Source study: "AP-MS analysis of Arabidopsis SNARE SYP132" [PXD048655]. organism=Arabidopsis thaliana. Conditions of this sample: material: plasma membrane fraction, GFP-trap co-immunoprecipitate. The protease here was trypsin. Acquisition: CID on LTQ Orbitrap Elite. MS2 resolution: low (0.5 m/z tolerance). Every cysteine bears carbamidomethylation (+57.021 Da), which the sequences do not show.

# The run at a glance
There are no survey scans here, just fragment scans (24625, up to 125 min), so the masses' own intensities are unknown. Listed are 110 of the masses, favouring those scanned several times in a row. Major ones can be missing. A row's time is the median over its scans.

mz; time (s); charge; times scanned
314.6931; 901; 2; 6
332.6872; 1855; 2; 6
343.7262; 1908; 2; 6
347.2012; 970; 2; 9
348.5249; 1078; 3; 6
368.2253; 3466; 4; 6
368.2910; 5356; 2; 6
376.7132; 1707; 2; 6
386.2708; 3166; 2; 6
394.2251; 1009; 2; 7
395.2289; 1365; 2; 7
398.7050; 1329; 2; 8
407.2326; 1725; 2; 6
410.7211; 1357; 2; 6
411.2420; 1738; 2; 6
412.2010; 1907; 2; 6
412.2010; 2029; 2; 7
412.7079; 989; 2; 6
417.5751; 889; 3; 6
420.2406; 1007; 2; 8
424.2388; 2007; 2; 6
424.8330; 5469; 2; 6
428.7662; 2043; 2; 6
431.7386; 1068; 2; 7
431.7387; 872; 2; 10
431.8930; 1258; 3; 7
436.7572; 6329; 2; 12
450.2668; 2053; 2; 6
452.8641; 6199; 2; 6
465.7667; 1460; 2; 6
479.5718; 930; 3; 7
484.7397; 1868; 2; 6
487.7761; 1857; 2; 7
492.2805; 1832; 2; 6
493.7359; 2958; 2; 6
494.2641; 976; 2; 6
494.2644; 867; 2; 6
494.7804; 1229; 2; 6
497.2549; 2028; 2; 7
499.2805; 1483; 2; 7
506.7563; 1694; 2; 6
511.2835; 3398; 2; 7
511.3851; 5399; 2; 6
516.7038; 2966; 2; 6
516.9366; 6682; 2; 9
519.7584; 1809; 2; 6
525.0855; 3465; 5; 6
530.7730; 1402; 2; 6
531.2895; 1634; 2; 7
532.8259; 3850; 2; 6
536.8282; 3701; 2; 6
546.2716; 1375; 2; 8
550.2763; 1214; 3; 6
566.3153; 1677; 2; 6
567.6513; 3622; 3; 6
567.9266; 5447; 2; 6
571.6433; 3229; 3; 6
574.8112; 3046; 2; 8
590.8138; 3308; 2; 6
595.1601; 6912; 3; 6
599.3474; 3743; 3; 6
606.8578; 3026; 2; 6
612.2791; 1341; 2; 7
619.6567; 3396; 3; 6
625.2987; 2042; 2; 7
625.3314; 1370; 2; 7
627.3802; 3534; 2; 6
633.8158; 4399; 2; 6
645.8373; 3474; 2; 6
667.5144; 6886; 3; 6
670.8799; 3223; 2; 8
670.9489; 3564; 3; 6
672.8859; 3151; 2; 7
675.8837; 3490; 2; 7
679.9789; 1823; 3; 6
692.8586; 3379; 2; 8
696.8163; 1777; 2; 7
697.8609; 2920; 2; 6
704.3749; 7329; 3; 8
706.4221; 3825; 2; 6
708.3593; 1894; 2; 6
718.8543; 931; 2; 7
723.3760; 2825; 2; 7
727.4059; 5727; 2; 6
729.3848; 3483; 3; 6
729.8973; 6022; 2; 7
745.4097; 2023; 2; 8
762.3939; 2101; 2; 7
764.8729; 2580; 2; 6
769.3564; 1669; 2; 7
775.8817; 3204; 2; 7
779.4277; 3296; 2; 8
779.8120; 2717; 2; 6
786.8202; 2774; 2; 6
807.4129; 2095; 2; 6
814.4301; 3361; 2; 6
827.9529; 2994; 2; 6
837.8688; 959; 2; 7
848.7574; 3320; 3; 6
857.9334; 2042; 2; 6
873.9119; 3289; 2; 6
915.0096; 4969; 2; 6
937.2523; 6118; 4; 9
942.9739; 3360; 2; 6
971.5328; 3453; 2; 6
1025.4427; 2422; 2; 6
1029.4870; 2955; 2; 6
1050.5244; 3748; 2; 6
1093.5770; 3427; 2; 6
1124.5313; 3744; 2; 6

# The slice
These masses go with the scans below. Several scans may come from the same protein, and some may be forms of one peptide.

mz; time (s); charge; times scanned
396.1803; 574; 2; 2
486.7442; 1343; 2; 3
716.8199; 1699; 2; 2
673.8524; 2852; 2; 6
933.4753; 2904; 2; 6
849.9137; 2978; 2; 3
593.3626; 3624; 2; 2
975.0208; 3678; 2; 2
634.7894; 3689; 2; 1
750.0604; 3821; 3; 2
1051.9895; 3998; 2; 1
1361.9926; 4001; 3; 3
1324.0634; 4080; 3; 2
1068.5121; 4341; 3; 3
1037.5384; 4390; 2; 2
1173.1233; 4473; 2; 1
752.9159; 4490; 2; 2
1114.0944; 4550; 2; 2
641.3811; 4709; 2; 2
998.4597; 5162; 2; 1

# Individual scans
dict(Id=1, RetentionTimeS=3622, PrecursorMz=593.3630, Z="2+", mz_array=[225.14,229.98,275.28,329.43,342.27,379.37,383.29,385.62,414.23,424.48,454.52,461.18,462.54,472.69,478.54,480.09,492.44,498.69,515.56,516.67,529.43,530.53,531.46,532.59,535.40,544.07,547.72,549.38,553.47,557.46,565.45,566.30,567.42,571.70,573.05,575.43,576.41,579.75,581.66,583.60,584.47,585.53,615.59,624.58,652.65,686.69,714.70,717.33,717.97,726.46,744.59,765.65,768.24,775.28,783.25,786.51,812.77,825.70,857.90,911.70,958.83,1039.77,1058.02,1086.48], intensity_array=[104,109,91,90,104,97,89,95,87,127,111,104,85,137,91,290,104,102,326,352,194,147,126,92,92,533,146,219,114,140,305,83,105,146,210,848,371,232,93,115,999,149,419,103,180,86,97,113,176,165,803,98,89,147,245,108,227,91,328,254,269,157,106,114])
Peaks accounted for:
- y2, 275.28
- b4, 329.43
- b5-H2O, 424.48
- y8++, 480.09
- y9++, 515.56
- y4, 516.67
- y10++, 544.07
- b6-H2O, 553.47
- precursor-H2O++, 584.47
- y5, 615.59
- y6, 744.59
- b8-H2O, 765.65
- y7, 857.90
- b9, 911.70
- y8, 958.83
- b10, 1039.77
Proposed peptide: VGATLEVIQKK - high

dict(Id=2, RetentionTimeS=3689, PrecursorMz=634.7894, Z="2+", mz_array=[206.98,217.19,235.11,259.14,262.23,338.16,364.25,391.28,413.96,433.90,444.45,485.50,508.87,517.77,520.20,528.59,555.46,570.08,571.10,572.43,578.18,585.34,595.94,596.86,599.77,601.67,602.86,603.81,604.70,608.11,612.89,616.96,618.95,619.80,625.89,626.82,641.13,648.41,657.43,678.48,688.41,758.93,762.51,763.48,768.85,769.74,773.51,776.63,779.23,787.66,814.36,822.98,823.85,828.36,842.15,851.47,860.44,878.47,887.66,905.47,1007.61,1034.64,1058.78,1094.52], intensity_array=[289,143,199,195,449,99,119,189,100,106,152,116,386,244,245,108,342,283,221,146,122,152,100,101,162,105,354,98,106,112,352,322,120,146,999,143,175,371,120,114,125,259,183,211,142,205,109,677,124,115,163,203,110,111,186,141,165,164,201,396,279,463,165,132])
Peaks accounted for:
- b2-H2O, 217.19
- b2, 235.11
- y2, 262.23
- b3, 364.25
- y3, 391.28
- y8++, 517.77
- y4, 520.20
- precursor-H2O++, 625.89
- y5, 648.41
- y6, 776.63
- b7-H2O, 860.44
- b7, 878.47
- y7, 905.47
- b8, 1007.61
- y8, 1034.64
- b9, 1094.52
Proposed peptide: SFEEQKEESR - high

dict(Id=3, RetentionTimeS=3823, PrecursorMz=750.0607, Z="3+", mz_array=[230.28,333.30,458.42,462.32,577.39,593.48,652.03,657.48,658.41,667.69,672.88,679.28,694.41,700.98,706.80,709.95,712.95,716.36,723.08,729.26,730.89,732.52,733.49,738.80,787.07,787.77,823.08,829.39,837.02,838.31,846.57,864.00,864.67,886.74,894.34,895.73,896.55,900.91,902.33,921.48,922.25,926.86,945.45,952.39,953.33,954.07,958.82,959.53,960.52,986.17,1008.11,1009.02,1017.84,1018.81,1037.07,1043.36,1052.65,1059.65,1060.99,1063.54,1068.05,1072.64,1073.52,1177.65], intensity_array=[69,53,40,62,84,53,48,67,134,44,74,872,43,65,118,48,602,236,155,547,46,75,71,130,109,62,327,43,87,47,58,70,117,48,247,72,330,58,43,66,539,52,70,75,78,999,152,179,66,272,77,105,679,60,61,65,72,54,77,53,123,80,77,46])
Peaks accounted for:
- y3, 333.30
- b4, 458.42
- y4, 462.32
- y5, 577.39
- y10++, 593.48
- y6-NH3, 716.36
- y13++, 787.07
- y7, 846.57
- b15++, 894.34
- b16++, 958.82
- y8, 959.53
- y8 isotope, 960.52
- b17++, 1008.11
- y17++, 1017.84
- b9, 1063.54
- y18++, 1068.05
- y9, 1072.64
Proposed peptide: ITKDM(ox)AEEELIILRDEVSK - high

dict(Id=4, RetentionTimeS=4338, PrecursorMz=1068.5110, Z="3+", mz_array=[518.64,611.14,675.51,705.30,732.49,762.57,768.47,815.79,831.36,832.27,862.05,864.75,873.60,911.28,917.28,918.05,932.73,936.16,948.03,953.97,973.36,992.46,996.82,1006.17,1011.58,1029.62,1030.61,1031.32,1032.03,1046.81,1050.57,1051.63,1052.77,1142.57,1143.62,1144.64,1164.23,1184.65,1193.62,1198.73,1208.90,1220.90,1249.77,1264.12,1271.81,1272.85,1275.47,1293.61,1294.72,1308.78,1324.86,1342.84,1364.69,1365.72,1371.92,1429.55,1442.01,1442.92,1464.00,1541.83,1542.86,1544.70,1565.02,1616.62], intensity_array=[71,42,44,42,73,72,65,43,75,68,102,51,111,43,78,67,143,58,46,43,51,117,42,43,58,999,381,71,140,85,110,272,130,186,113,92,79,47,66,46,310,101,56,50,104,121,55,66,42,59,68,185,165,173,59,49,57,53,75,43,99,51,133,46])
Peaks accounted for:
- y7, 675.51
- b15-H2O++, 862.05
- b8, 917.28
- y19++ or y10, 932.73
- y28+++, 992.46
- y20++, 1006.17
- y11-H2O, 1011.58
- y11, 1029.62
- y11 isotope, 1030.61
- y12, 1142.57
- y12 isotope, 1143.62
- b10, 1193.62
- y23++, 1208.90
- y24++, 1272.85
- y13, 1293.61
- y13 isotope, 1294.72
- y14, 1364.69
- y15, 1464.00
- y16, 1565.02
Proposed peptide: NDDEDAKEEFFSLVTVAEIPAEGLSGLGTK plus a sodium ion in place of a proton (+21.982 Da), site not determined - fairly high

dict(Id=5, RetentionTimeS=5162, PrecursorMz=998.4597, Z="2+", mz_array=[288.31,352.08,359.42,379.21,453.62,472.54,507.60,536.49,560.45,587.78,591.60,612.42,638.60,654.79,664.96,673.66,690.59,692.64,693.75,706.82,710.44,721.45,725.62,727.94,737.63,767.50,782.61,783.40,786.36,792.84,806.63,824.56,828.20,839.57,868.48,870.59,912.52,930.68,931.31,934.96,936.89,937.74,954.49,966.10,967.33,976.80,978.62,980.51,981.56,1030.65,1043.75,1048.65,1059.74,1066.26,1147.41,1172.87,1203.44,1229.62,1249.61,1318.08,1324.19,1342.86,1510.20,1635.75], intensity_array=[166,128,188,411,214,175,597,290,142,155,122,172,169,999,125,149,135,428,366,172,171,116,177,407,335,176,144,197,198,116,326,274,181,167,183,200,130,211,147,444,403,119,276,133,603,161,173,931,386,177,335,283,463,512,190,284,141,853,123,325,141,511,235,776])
Peaks accounted for:
- y4, 507.60
- y5, 654.79
- y6, 767.50
- b7-H2O, 806.63
- b7, 824.56
- y7, 930.68
- b9-H2O, 1048.65
- y8, 1059.74
- y9, 1172.87
- b10, 1229.62
- b11, 1342.86
Proposed peptide: DADM(ox)FDLLEYIFGFQR - fairly high

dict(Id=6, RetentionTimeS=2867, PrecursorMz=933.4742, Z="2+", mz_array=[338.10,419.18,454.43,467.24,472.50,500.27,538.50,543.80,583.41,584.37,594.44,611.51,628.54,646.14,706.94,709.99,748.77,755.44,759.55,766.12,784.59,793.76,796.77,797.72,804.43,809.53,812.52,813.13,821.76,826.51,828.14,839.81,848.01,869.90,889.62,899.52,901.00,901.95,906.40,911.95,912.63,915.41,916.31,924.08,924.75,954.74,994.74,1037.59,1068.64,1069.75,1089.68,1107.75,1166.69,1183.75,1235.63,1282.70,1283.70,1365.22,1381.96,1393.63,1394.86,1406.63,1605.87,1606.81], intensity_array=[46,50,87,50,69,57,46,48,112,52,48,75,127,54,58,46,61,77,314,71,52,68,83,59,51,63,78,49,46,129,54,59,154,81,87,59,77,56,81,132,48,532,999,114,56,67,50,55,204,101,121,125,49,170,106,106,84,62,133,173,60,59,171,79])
Peaks accounted for:
- y4-H2O, 454.43
- b5-NH3, 467.24
- y4, 472.50
- b6, 583.41
- b6 isotope, 584.37
- y5-NH3, 611.51
- y5, 628.54
- y12++, 755.44
- y13++, 812.52
- y14++, 848.01
- precursor-H2O++, 924.08
- y7, 954.74
- y8, 1068.64
- y8 isotope, 1069.75
- y9-NH3, 1166.69
- y9, 1183.75
- y10, 1282.70
- y10 isotope, 1283.70
- y11, 1381.96
- b12, 1393.63
- b14, 1605.87
Proposed peptide: AVANQVVDNYYRPDLK selected as M+1 - medium; alternatively AVAN(deam)QVVDNYYRPDLK - very low

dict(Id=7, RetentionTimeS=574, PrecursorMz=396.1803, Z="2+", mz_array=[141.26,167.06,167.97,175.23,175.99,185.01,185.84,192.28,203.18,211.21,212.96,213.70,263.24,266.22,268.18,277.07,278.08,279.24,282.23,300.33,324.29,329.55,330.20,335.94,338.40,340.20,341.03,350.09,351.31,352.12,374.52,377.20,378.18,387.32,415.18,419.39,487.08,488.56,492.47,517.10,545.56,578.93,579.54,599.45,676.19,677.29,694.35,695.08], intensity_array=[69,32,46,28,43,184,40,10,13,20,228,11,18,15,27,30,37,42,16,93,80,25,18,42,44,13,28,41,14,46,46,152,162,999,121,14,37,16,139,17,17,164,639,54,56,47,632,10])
Peaks accounted for:
- y1, 175.23
- a2, 185.01
- b2, 212.96
- b3, 300.33
- y3, 377.20
- precursor-H2O++, 387.32
- b4, 415.18
- y4, 492.47
- y5, 579.54
- y6-H2O, 676.19
- y6, 694.35
Proposed peptide: PDSDTTR - high

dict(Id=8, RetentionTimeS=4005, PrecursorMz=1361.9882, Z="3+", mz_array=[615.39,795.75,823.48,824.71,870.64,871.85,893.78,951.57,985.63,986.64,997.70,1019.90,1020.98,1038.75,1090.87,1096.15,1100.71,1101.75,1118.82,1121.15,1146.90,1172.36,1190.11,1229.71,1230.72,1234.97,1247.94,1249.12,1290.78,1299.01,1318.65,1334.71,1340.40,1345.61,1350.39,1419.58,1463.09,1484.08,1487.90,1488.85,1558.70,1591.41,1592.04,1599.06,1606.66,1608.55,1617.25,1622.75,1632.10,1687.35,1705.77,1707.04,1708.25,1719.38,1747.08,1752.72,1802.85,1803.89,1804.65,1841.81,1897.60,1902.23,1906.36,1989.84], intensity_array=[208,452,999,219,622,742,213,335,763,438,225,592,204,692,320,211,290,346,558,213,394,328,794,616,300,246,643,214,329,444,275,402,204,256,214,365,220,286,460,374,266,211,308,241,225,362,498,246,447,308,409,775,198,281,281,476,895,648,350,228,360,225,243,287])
Peaks accounted for:
- y10++ or b11-H2O++, 615.39
- b7, 823.48
- y7, 870.64
- y16++, 951.57
- y8, 985.63
- y8 isotope, 986.64
- y18++, 1038.75
- y19++, 1096.15
- y9, 1100.71
- b10, 1118.82
- y20++, 1146.90
- y21++, 1190.11
- y10, 1229.71
- y10 isotope, 1230.72
- b23++, 1234.97
- y22++ or b11, 1247.94
- b24++, 1299.01
- b12-NH3, 1345.61
- y25++, 1419.58
- y26++ or b27-H2O++, 1484.08
- y12, 1487.90
- y12 isotope, 1488.85
- b15, 1705.77
- y31++, 1752.72
- y15, 1802.85
- y15 isotope, 1803.89
- y16, 1902.23
Proposed peptide: VREPVIEPVVEDVEDSTDSSVGEEEEEDDLIKEIVR - high

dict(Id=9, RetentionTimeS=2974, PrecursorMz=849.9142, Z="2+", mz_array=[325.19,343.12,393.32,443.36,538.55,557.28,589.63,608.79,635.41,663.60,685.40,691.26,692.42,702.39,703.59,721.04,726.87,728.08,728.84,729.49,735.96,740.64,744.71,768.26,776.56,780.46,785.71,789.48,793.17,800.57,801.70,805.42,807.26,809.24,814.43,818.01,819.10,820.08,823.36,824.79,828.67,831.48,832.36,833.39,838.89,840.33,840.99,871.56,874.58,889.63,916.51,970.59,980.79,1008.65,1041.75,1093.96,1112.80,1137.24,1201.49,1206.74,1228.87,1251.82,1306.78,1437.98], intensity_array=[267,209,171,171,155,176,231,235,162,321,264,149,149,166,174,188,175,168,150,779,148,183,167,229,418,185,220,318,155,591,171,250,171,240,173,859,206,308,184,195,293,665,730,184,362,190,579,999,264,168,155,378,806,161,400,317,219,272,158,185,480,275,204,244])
Peaks accounted for:
- y5-NH3 or b6-NH3, 589.63
- y6, 663.60
- y13++, 691.26
- b7-NH3, 702.39
- b8 or y7, 776.56
- y15++, 793.17
- precursor-H2O++, 840.99
- y9, 980.79
- y10, 1093.96
- b12, 1206.74
- y12, 1251.82
- y14, 1437.98
Proposed peptide: NM(ox)GESALGM(ox)IGIQFAK - high

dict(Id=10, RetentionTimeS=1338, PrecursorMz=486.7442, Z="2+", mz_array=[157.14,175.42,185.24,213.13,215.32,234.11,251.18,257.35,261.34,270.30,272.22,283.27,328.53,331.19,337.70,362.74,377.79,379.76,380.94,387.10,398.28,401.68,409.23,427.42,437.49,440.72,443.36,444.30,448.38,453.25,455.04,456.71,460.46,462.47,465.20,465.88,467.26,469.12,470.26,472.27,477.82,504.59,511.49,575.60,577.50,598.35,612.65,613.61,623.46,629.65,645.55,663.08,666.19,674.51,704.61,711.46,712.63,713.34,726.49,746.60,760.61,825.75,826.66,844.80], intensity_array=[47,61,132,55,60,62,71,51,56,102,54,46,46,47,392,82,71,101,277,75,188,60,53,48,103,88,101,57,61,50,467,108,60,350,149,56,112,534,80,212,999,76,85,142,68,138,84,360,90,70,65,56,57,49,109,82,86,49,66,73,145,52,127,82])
Peaks accounted for:
- b2, 261.34
- b3, 398.28
- y4, 462.47
- precursor-H2O++, 477.82
- b4, 511.49
- y5, 575.60
- b5, 598.35
- y6, 712.63
- b6, 713.34
- b7, 826.66
Proposed peptide: (ac)-M(ox)AHISDIK - high

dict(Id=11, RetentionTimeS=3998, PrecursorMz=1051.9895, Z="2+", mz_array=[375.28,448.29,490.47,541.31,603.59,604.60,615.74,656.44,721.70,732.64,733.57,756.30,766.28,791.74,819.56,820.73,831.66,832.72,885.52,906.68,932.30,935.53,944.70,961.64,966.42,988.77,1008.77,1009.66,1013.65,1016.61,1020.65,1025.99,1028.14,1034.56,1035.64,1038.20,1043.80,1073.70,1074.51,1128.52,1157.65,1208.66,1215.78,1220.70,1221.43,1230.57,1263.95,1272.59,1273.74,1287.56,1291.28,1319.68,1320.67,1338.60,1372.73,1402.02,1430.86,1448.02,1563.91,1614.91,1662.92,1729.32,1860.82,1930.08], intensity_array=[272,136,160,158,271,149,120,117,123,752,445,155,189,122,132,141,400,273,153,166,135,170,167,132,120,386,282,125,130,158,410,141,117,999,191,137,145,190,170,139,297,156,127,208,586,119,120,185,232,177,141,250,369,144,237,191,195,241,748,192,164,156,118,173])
Peaks accounted for:
- y3, 375.28
- y4, 490.47
- b4, 541.31
- y5, 603.59
- b5, 656.44
- y6, 732.64
- y6 isotope, 733.57
- a6, 756.30
- b6-H2O, 766.28
- y7, 831.66
- y7 isotope, 832.72
- y8, 944.70
- b8-NH3, 1013.65
- y9, 1073.70
- y10, 1220.70
- b10, 1272.59
- y11, 1319.68
- y12-NH3, 1430.86
- y12, 1448.02
Proposed peptide: M(diox)MFVDQVM(ox)ELVELDSLR - medium; alternatively MM(diox)FVDQVM(ox)ELVELDSLR - very low
The site of the modification is ambiguous.

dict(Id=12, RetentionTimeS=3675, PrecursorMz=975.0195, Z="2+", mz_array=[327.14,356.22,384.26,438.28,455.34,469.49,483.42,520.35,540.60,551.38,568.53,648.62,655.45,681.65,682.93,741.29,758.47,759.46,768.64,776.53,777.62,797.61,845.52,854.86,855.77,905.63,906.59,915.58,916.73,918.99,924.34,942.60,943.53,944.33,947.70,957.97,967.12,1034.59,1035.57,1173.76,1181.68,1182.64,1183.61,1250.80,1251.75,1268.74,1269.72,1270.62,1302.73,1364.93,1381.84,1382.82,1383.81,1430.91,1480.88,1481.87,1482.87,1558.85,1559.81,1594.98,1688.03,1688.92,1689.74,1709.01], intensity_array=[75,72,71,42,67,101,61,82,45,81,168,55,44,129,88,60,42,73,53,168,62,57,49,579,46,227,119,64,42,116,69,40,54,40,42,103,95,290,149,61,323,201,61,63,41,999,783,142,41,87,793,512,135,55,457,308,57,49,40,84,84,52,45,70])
Compared with scan 2, this peptide measures about 680.46 Da heavier. Shared peaks include scan 2's y4, y5, y6, y7 and y8. Shifted by that mass: scan 2's b2 to 915.58 (b8 here), b7 to 1558.85 (b13 here), b8 to 1688.03 (b14 here).
Peaks accounted for:
- b3, 356.22
- b4, 469.49
- y4, 520.35
- a5, 540.60
- b5-NH3, 551.38
- b5, 568.53
- y5, 648.62
- b6, 681.65
- y6-H2O, 758.47
- y6-NH3, 759.46
- b7, 768.64
- y6, 776.53
- y6 isotope, 777.62
- y13++, 797.61
- y14++, 854.86
- y7, 905.63
- y7 isotope, 906.59
- b8, 915.58
- b8 isotope, 916.73
- y8, 1034.59
- y8 isotope, 1035.57
- b10, 1173.76
- y9, 1181.68
- y9 isotope, 1182.64
- y10-H2O, 1250.80
- y10, 1268.74
- y10 isotope, 1269.72
- y11, 1381.84
- y11 isotope, 1382.82
- y12, 1480.88
- y12 isotope, 1481.87
- b13, 1558.85
- b13 isotope, 1559.81
- b14, 1688.03
- b14 isotope, 1688.92
Proposed peptide: IKNIVISFEEQKEESR - high

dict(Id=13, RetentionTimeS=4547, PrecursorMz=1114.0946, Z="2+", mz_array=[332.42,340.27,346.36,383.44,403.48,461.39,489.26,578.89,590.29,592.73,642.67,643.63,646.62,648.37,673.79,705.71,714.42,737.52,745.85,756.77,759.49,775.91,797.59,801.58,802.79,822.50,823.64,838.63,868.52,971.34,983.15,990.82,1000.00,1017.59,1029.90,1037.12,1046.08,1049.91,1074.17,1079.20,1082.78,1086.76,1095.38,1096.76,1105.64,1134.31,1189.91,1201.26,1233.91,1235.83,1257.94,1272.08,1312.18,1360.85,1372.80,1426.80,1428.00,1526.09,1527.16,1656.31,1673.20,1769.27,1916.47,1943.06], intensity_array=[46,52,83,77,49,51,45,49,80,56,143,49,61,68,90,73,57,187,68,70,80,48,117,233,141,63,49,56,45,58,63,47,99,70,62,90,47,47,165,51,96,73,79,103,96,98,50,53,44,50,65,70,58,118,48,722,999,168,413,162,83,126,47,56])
Peaks accounted for:
- y5, 642.67
- y5 isotope, 643.63
- y6-H2O, 737.52
- b8, 801.58
- y7, 868.52
- y12, 1426.80
- y13, 1526.09
- b16, 1673.20
Proposed peptide: LGAAM(ox)LEVPYANLLLSFNFK - fairly high

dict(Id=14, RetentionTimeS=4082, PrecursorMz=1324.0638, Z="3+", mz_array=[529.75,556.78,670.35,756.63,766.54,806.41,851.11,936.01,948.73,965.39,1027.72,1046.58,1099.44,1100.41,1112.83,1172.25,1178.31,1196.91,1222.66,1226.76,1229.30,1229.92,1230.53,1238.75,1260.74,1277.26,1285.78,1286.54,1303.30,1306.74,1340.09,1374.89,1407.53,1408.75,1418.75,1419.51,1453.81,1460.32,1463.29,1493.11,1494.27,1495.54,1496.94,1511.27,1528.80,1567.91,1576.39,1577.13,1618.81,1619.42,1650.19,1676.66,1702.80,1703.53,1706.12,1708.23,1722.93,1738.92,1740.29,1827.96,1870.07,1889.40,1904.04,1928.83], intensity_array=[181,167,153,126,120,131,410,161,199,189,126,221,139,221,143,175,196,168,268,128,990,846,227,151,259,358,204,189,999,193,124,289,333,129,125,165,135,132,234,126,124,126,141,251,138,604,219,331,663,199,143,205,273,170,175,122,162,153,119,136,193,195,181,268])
Peaks accounted for:
- y31+++, 1100.41
- y23++, 1229.30
- y24++ or a13, 1285.78
- y27++, 1407.53
- y30++, 1576.39
- y31++, 1650.19
- y16, 1738.92
- b35++, 1827.96
Proposed peptide: AALTSLDM(ox)PLQGVSLPPPLADKVEPSKLQITTLPN(deam)GLK - medium

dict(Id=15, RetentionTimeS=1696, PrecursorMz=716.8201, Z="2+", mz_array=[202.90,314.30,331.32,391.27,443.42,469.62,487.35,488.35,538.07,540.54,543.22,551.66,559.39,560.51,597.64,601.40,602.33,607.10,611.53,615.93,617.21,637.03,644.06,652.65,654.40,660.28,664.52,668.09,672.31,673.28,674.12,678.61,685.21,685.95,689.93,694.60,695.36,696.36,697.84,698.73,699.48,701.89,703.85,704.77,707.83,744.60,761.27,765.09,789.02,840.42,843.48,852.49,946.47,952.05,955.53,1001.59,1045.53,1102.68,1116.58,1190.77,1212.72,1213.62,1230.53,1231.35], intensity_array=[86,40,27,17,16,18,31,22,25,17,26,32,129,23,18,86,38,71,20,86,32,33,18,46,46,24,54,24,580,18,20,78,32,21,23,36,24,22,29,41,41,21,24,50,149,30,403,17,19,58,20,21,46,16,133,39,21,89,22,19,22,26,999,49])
Peaks accounted for:
- y2, 202.90
- y3-NH3, 314.30
- b5, 487.35
- b7, 601.40
- b13++, 615.93
- b8-H2O, 654.40
- b8, 672.31
- b8 isotope, 673.28
- precursor-H2O++, 707.83
- y7, 761.27
- b10, 840.42
- y10, 946.47
- b11, 955.53
- b12, 1102.68
- b13-NH3, 1213.62
- b13, 1230.53
- b13 isotope, 1231.35
Proposed peptide: GGDEKGGAPADFQPS - high

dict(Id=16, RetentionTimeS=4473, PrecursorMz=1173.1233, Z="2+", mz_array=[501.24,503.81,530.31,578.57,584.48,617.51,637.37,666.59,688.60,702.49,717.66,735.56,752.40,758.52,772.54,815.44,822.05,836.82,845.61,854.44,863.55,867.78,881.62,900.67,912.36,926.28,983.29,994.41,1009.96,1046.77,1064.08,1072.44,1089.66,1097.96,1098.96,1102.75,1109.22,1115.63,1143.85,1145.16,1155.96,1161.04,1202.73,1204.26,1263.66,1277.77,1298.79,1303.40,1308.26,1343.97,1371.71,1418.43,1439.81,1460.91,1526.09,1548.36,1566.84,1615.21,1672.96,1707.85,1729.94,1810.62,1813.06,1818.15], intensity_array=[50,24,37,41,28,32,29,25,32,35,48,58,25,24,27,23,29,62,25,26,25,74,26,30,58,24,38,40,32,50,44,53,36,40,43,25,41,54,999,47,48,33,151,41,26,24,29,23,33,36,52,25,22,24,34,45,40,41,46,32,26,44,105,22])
Peaks accounted for:
- y6-NH3, 617.51
- y7, 735.56
- y10, 1046.77
- b10, 1089.66
- y11, 1143.85
- b11, 1202.73
- y16, 1672.96
Proposed peptide: SDLPFLSVDDIPPITTVGGFVR - fairly high

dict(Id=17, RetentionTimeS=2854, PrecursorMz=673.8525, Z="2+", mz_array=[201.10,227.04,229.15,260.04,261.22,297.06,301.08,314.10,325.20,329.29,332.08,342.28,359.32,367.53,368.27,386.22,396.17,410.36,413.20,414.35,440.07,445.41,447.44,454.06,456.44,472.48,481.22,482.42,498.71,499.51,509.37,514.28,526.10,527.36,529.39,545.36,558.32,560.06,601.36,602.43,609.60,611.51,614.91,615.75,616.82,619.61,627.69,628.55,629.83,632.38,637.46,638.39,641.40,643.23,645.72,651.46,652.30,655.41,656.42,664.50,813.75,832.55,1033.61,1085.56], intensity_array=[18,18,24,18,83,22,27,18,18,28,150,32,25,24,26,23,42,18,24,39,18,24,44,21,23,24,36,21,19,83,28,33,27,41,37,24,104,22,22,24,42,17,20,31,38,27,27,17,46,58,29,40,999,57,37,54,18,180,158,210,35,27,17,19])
Peaks accounted for:
- y2 or b2, 261.22
- b3 or y3, 332.08
- b4, 445.41
- y10-H2O++, 499.51
- b5-H2O, 514.28
- precursor-H2O++, 664.50
Proposed peptide: M(ox)LALSLPSEGANK - low

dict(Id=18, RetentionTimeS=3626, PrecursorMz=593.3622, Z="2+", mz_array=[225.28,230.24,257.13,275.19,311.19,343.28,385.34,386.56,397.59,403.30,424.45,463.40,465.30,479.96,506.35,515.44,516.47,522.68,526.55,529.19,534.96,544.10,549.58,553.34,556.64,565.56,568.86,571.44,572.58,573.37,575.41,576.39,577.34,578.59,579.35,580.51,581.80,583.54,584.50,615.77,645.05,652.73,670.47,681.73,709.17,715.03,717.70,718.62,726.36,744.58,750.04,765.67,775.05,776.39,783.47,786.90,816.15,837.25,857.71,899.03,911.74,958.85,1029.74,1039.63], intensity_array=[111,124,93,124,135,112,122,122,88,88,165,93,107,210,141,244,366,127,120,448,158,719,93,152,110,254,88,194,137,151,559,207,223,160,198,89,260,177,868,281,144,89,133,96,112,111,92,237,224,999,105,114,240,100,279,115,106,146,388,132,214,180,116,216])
The same precursor as scan 1 and at about the same time. Shared peaks include that scan's y2, y4, y6, y7, y8, y8++, y9++ and y10++.
Peaks accounted for:
- y2, 275.19
- b4-H2O, 311.19
- y3-H2O, 385.34
- y3, 403.30
- b5-H2O, 424.45
- y8++, 479.96
- y9++, 515.44
- y4, 516.47
- y10++, 544.10
- b6-H2O, 553.34
- b6, 571.44
- precursor-H2O++, 584.50
- b7, 670.47
- y6, 744.58
- b8, 783.47
- y7, 857.71
- b9, 911.74
- y8, 958.85
- y9, 1029.74
- b10, 1039.63
Proposed peptide: VGATLEVIQKK - high

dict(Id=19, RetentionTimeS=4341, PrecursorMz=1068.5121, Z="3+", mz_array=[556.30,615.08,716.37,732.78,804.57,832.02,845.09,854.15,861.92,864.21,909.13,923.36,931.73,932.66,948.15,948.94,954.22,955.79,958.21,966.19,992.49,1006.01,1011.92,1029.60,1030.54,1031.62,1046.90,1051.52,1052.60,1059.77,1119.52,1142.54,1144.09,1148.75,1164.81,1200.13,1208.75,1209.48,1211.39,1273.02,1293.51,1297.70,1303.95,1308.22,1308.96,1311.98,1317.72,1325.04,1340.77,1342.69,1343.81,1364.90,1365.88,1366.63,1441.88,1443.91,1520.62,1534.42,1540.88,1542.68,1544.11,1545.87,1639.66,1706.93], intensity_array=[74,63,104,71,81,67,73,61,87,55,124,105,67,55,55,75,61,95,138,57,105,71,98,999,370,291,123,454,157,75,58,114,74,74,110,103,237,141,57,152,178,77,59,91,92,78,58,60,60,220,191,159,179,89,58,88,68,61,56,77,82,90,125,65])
Same precursor as scan 4 and at about the same time. Recurring here: scan 4's y11, y12, y13, y20++, y23++, y24++ and y28+++.
Peaks accounted for:
- b15-H2O++, 861.92
- b17++, 955.79
- y28+++, 992.49
- y20++, 1006.01
- y11, 1029.60
- y11 isotope, 1030.54
- y12, 1142.54
- y22++, 1144.09
- y23++, 1208.75
- y24++, 1273.02
- y13, 1293.51
- y25++, 1308.22
- y14 or b25++, 1364.90
- y26++, 1365.88
- b14, 1639.66
Proposed peptide: NDDEDAKEEFFSLVTVAEIPAEGLSGLGTK, carrying a sodium ion in place of a proton (+21.982 Da) at an undetermined site - fairly high

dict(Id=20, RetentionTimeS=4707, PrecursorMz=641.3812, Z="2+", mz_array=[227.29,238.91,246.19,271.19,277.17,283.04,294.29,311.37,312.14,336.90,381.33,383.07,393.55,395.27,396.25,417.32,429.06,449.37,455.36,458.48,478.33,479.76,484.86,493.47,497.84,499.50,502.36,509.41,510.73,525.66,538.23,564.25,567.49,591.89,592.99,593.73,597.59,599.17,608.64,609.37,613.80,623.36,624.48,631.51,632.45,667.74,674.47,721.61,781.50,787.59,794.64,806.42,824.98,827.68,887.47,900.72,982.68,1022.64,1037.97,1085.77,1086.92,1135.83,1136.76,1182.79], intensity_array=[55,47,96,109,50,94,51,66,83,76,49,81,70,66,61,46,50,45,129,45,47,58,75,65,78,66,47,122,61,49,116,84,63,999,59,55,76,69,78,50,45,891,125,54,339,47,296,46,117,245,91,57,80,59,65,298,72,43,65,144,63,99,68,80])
Peaks accounted for:
- y2, 246.19
- b5-NH3, 478.33
- y10++, 591.89
- b6, 608.64
- precursor-H2O++, 632.45
- y5, 674.47
- y6, 787.59
- b7, 794.64
- y7, 900.72
- y9, 1085.77
- y9 isotope, 1086.92
- b10, 1135.83
- b10 isotope, 1136.76
- y10, 1182.79
Proposed peptide: VPGQLIWEIVK - high

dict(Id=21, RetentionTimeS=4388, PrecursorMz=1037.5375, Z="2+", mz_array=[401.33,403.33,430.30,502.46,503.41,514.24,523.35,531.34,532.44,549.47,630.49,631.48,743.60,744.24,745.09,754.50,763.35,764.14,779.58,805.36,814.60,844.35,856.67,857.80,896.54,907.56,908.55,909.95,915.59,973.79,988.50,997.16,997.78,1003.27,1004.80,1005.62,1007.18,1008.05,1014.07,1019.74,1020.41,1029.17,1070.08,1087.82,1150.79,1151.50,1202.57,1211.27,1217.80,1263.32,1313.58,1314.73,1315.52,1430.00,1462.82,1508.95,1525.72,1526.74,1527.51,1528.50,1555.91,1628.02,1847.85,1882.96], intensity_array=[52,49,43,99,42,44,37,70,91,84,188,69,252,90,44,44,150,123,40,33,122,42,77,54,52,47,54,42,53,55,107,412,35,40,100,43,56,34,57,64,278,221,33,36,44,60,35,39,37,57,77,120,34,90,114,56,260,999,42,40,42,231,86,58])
Peaks accounted for:
- y3, 401.33
- b4-H2O, 430.30
- y4, 502.46
- y4 isotope, 503.41
- b5-H2O, 531.34
- b5-NH3, 532.44
- b5, 549.47
- y5, 630.49
- y5 isotope, 631.48
- y6, 743.60
- y12-H2O++, 754.50
- y12++, 763.35
- y7, 856.67
- y7 isotope, 857.80
- a8, 896.54
- b8-NH3, 907.56
- y16++, 973.79
- y9, 1150.79
- b11-H2O, 1313.58
- b11-NH3, 1314.73
- y12-NH3, 1508.95
- y12, 1525.72
- b13-NH3, 1555.91
- b16-NH3, 1882.96
Proposed peptide: QVGYTPDYM(ox)FLLQTILR - high

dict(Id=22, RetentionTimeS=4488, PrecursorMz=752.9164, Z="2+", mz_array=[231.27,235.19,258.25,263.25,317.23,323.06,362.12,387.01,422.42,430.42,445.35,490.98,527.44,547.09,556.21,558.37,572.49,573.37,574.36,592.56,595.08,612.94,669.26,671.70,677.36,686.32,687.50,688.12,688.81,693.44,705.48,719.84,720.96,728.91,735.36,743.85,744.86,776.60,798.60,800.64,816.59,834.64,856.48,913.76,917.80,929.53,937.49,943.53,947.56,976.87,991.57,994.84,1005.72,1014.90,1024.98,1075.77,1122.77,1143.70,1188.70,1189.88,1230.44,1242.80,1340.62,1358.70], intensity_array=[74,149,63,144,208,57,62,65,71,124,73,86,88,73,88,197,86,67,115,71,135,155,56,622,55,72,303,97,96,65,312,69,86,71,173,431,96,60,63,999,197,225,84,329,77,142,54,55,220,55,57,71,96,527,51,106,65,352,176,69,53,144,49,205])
Peaks accounted for:
- a2, 235.19
- b2, 263.25
- y3, 317.23
- b3, 362.12
- y4, 430.42
- y5, 558.37
- y10++, 572.49
- b5-H2O, 574.36
- b5, 592.56
- y11-H2O++, 612.94
- y6, 671.70
- b6-H2O, 687.50
- b6, 705.48
- precursor-H2O++, 743.85
- y7, 800.64
- b7-H2O, 816.59
- b7, 834.64
- y8, 913.76
- b8-H2O, 929.53
- b8, 947.56
- y9, 1014.90
- b9, 1075.77
- y10, 1143.70
- b10, 1188.70
- b10 isotope, 1189.88
- y11, 1242.80
- b12, 1358.70
Proposed peptide: N(deam)FVETIELQIGLK - high

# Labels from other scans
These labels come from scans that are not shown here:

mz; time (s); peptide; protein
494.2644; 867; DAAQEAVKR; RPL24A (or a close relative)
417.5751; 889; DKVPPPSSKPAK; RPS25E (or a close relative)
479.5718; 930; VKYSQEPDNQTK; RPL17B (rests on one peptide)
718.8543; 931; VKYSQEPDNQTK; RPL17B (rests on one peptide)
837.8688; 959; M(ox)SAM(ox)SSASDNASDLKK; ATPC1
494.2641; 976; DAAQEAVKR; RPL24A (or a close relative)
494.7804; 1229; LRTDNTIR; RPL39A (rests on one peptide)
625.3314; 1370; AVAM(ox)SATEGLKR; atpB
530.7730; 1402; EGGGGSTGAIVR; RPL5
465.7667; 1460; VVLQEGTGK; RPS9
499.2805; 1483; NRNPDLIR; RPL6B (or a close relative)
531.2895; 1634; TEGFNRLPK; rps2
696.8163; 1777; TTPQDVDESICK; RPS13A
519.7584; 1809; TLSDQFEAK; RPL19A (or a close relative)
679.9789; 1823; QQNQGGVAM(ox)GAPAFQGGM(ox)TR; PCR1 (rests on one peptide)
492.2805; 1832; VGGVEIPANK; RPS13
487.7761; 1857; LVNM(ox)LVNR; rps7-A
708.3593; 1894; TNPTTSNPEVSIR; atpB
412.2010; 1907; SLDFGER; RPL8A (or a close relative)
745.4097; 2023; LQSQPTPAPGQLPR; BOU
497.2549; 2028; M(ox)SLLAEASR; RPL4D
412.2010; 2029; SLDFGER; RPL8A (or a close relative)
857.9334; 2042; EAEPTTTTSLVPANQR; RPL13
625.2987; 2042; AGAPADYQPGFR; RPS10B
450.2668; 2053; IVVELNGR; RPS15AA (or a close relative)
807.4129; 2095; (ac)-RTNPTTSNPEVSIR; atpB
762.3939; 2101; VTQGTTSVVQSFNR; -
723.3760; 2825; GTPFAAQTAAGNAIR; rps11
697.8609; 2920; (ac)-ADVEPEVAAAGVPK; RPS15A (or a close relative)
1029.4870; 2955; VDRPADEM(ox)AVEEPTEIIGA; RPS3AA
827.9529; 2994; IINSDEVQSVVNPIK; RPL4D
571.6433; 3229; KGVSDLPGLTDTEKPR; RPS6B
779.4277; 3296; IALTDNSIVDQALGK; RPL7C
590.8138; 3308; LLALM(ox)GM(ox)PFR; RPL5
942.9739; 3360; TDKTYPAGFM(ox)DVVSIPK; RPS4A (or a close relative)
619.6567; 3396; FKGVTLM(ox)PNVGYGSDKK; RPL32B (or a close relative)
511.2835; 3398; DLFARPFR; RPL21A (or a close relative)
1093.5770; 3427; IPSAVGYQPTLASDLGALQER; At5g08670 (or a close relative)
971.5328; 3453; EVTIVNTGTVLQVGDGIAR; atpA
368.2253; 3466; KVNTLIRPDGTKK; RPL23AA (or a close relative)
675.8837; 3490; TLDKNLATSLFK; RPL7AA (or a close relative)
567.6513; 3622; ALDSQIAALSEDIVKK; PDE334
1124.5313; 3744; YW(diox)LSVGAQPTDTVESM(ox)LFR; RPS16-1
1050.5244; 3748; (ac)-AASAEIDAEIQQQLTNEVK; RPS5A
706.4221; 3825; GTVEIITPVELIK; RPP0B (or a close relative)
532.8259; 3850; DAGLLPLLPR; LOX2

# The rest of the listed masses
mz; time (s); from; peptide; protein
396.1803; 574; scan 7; PDSDTTR; RPL8A
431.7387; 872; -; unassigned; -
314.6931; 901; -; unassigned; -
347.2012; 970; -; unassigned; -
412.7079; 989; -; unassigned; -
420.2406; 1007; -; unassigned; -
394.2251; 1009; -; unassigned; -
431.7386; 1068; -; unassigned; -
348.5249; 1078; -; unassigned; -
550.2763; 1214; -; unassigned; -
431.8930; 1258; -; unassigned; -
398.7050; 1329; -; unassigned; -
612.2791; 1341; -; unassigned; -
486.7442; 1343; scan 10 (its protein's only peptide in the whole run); (ac)-M(ox)AHISDIK; ZRK7 (rests on one peptide)
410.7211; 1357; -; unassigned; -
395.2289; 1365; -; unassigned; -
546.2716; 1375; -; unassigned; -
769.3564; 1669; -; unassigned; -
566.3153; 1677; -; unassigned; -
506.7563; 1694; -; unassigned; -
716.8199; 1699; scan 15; GGDEKGGAPADFQPS; RPS10A
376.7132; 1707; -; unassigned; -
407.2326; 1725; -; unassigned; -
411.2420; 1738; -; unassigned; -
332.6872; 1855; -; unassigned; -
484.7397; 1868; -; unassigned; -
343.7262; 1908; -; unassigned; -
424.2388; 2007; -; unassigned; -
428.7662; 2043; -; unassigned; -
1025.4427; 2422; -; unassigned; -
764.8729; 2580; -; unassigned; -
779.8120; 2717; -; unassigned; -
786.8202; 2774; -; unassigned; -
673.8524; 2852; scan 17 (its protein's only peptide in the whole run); M(ox)LALSLPSEGANK (only a guess); F15O4.11 (Q9LQH4), if the peptide is right (rests on one peptide)
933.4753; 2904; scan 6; AVANQVVDNYYRPDLK selected as M+1 (modification uncertain); RPL28A
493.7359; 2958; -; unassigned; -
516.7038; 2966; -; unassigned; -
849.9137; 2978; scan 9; NM(ox)GESALGM(ox)IGIQFAK; ABCG36
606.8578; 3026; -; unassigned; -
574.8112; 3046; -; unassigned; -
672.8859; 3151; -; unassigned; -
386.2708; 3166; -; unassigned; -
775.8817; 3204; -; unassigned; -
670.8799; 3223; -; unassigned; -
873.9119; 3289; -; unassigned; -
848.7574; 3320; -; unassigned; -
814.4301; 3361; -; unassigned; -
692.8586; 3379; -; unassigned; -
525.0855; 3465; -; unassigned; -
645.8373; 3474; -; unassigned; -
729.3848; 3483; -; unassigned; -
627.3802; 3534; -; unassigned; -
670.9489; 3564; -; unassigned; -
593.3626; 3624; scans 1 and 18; VGATLEVIQKK; RPL24A (or a close relative)
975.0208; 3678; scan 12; IKNIVISFEEQKEESR; rps15
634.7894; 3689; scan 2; SFEEQKEESR; rps15
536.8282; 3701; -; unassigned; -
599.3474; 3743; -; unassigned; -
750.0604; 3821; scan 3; ITKDM(ox)AEEELIILRDEVSK; RPS13
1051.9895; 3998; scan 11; M(diox)MFVDQVM(ox)ELVELDSLR (site uncertain); ABCG36
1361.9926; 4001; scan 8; VREPVIEPVVEDVEDSTDSSVGEEEEEDDLIKEIVR; Similarity to ribosomal protein 30S subunit (Q9FLV3)
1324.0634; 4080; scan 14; AALTSLDM(ox)PLQGVSLPPPLADKVEPSKLQITTLPN(deam)GLK (uncertain); MPPalpha1, if the peptide is right
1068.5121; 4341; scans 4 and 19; NDDEDAKEEFFSLVTVAEIPAEGLSGLGTK with a sodium ion in place of a proton (+21.982 Da); the site is not settled; RPL31C (or a close relative)
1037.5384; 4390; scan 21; QVGYTPDYM(ox)FLLQTILR; CHC1
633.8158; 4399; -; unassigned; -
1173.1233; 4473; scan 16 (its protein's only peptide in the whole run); SDLPFLSVDDIPPITTVGGFVR; DTX29 (rests on one peptide)
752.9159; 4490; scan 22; N(deam)FVETIELQIGLK; RPL10AA
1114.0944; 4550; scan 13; LGAAM(ox)LEVPYANLLLSFNFK; CYP83A1
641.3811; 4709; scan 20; VPGQLIWEIVK; RPL28A (or a close relative)
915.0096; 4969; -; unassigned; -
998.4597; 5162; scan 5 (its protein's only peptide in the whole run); DADM(ox)FDLLEYIFGFQR; CALS10 (rests on one peptide)
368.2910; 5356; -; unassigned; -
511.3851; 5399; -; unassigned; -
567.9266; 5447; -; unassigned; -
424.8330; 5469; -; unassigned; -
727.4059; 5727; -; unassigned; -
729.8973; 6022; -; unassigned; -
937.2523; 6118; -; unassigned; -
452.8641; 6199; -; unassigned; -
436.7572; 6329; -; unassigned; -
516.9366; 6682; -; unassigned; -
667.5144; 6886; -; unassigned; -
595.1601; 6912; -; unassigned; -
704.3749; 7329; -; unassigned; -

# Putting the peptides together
- Scans 2 and 12: 2 peptides of Small ribosomal subunit protein uS15c (rps15, P56805). These scans cover residues 2-17 of its 88 residues.
- Scans 6 and 20: 2 peptides of Large ribosomal subunit protein eL28z (RPL28A, O82204). These scans cover residues 4-14 and 100-115 of its 143 residues. 1 of the peptides could also come from a close relative.
- Scans 9 and 11: 2 peptides of ABC transporter G family member 36 (ABCG36, Q9XIE2). These scans cover residues 165-180 and 991-1007 of its 1469 residues.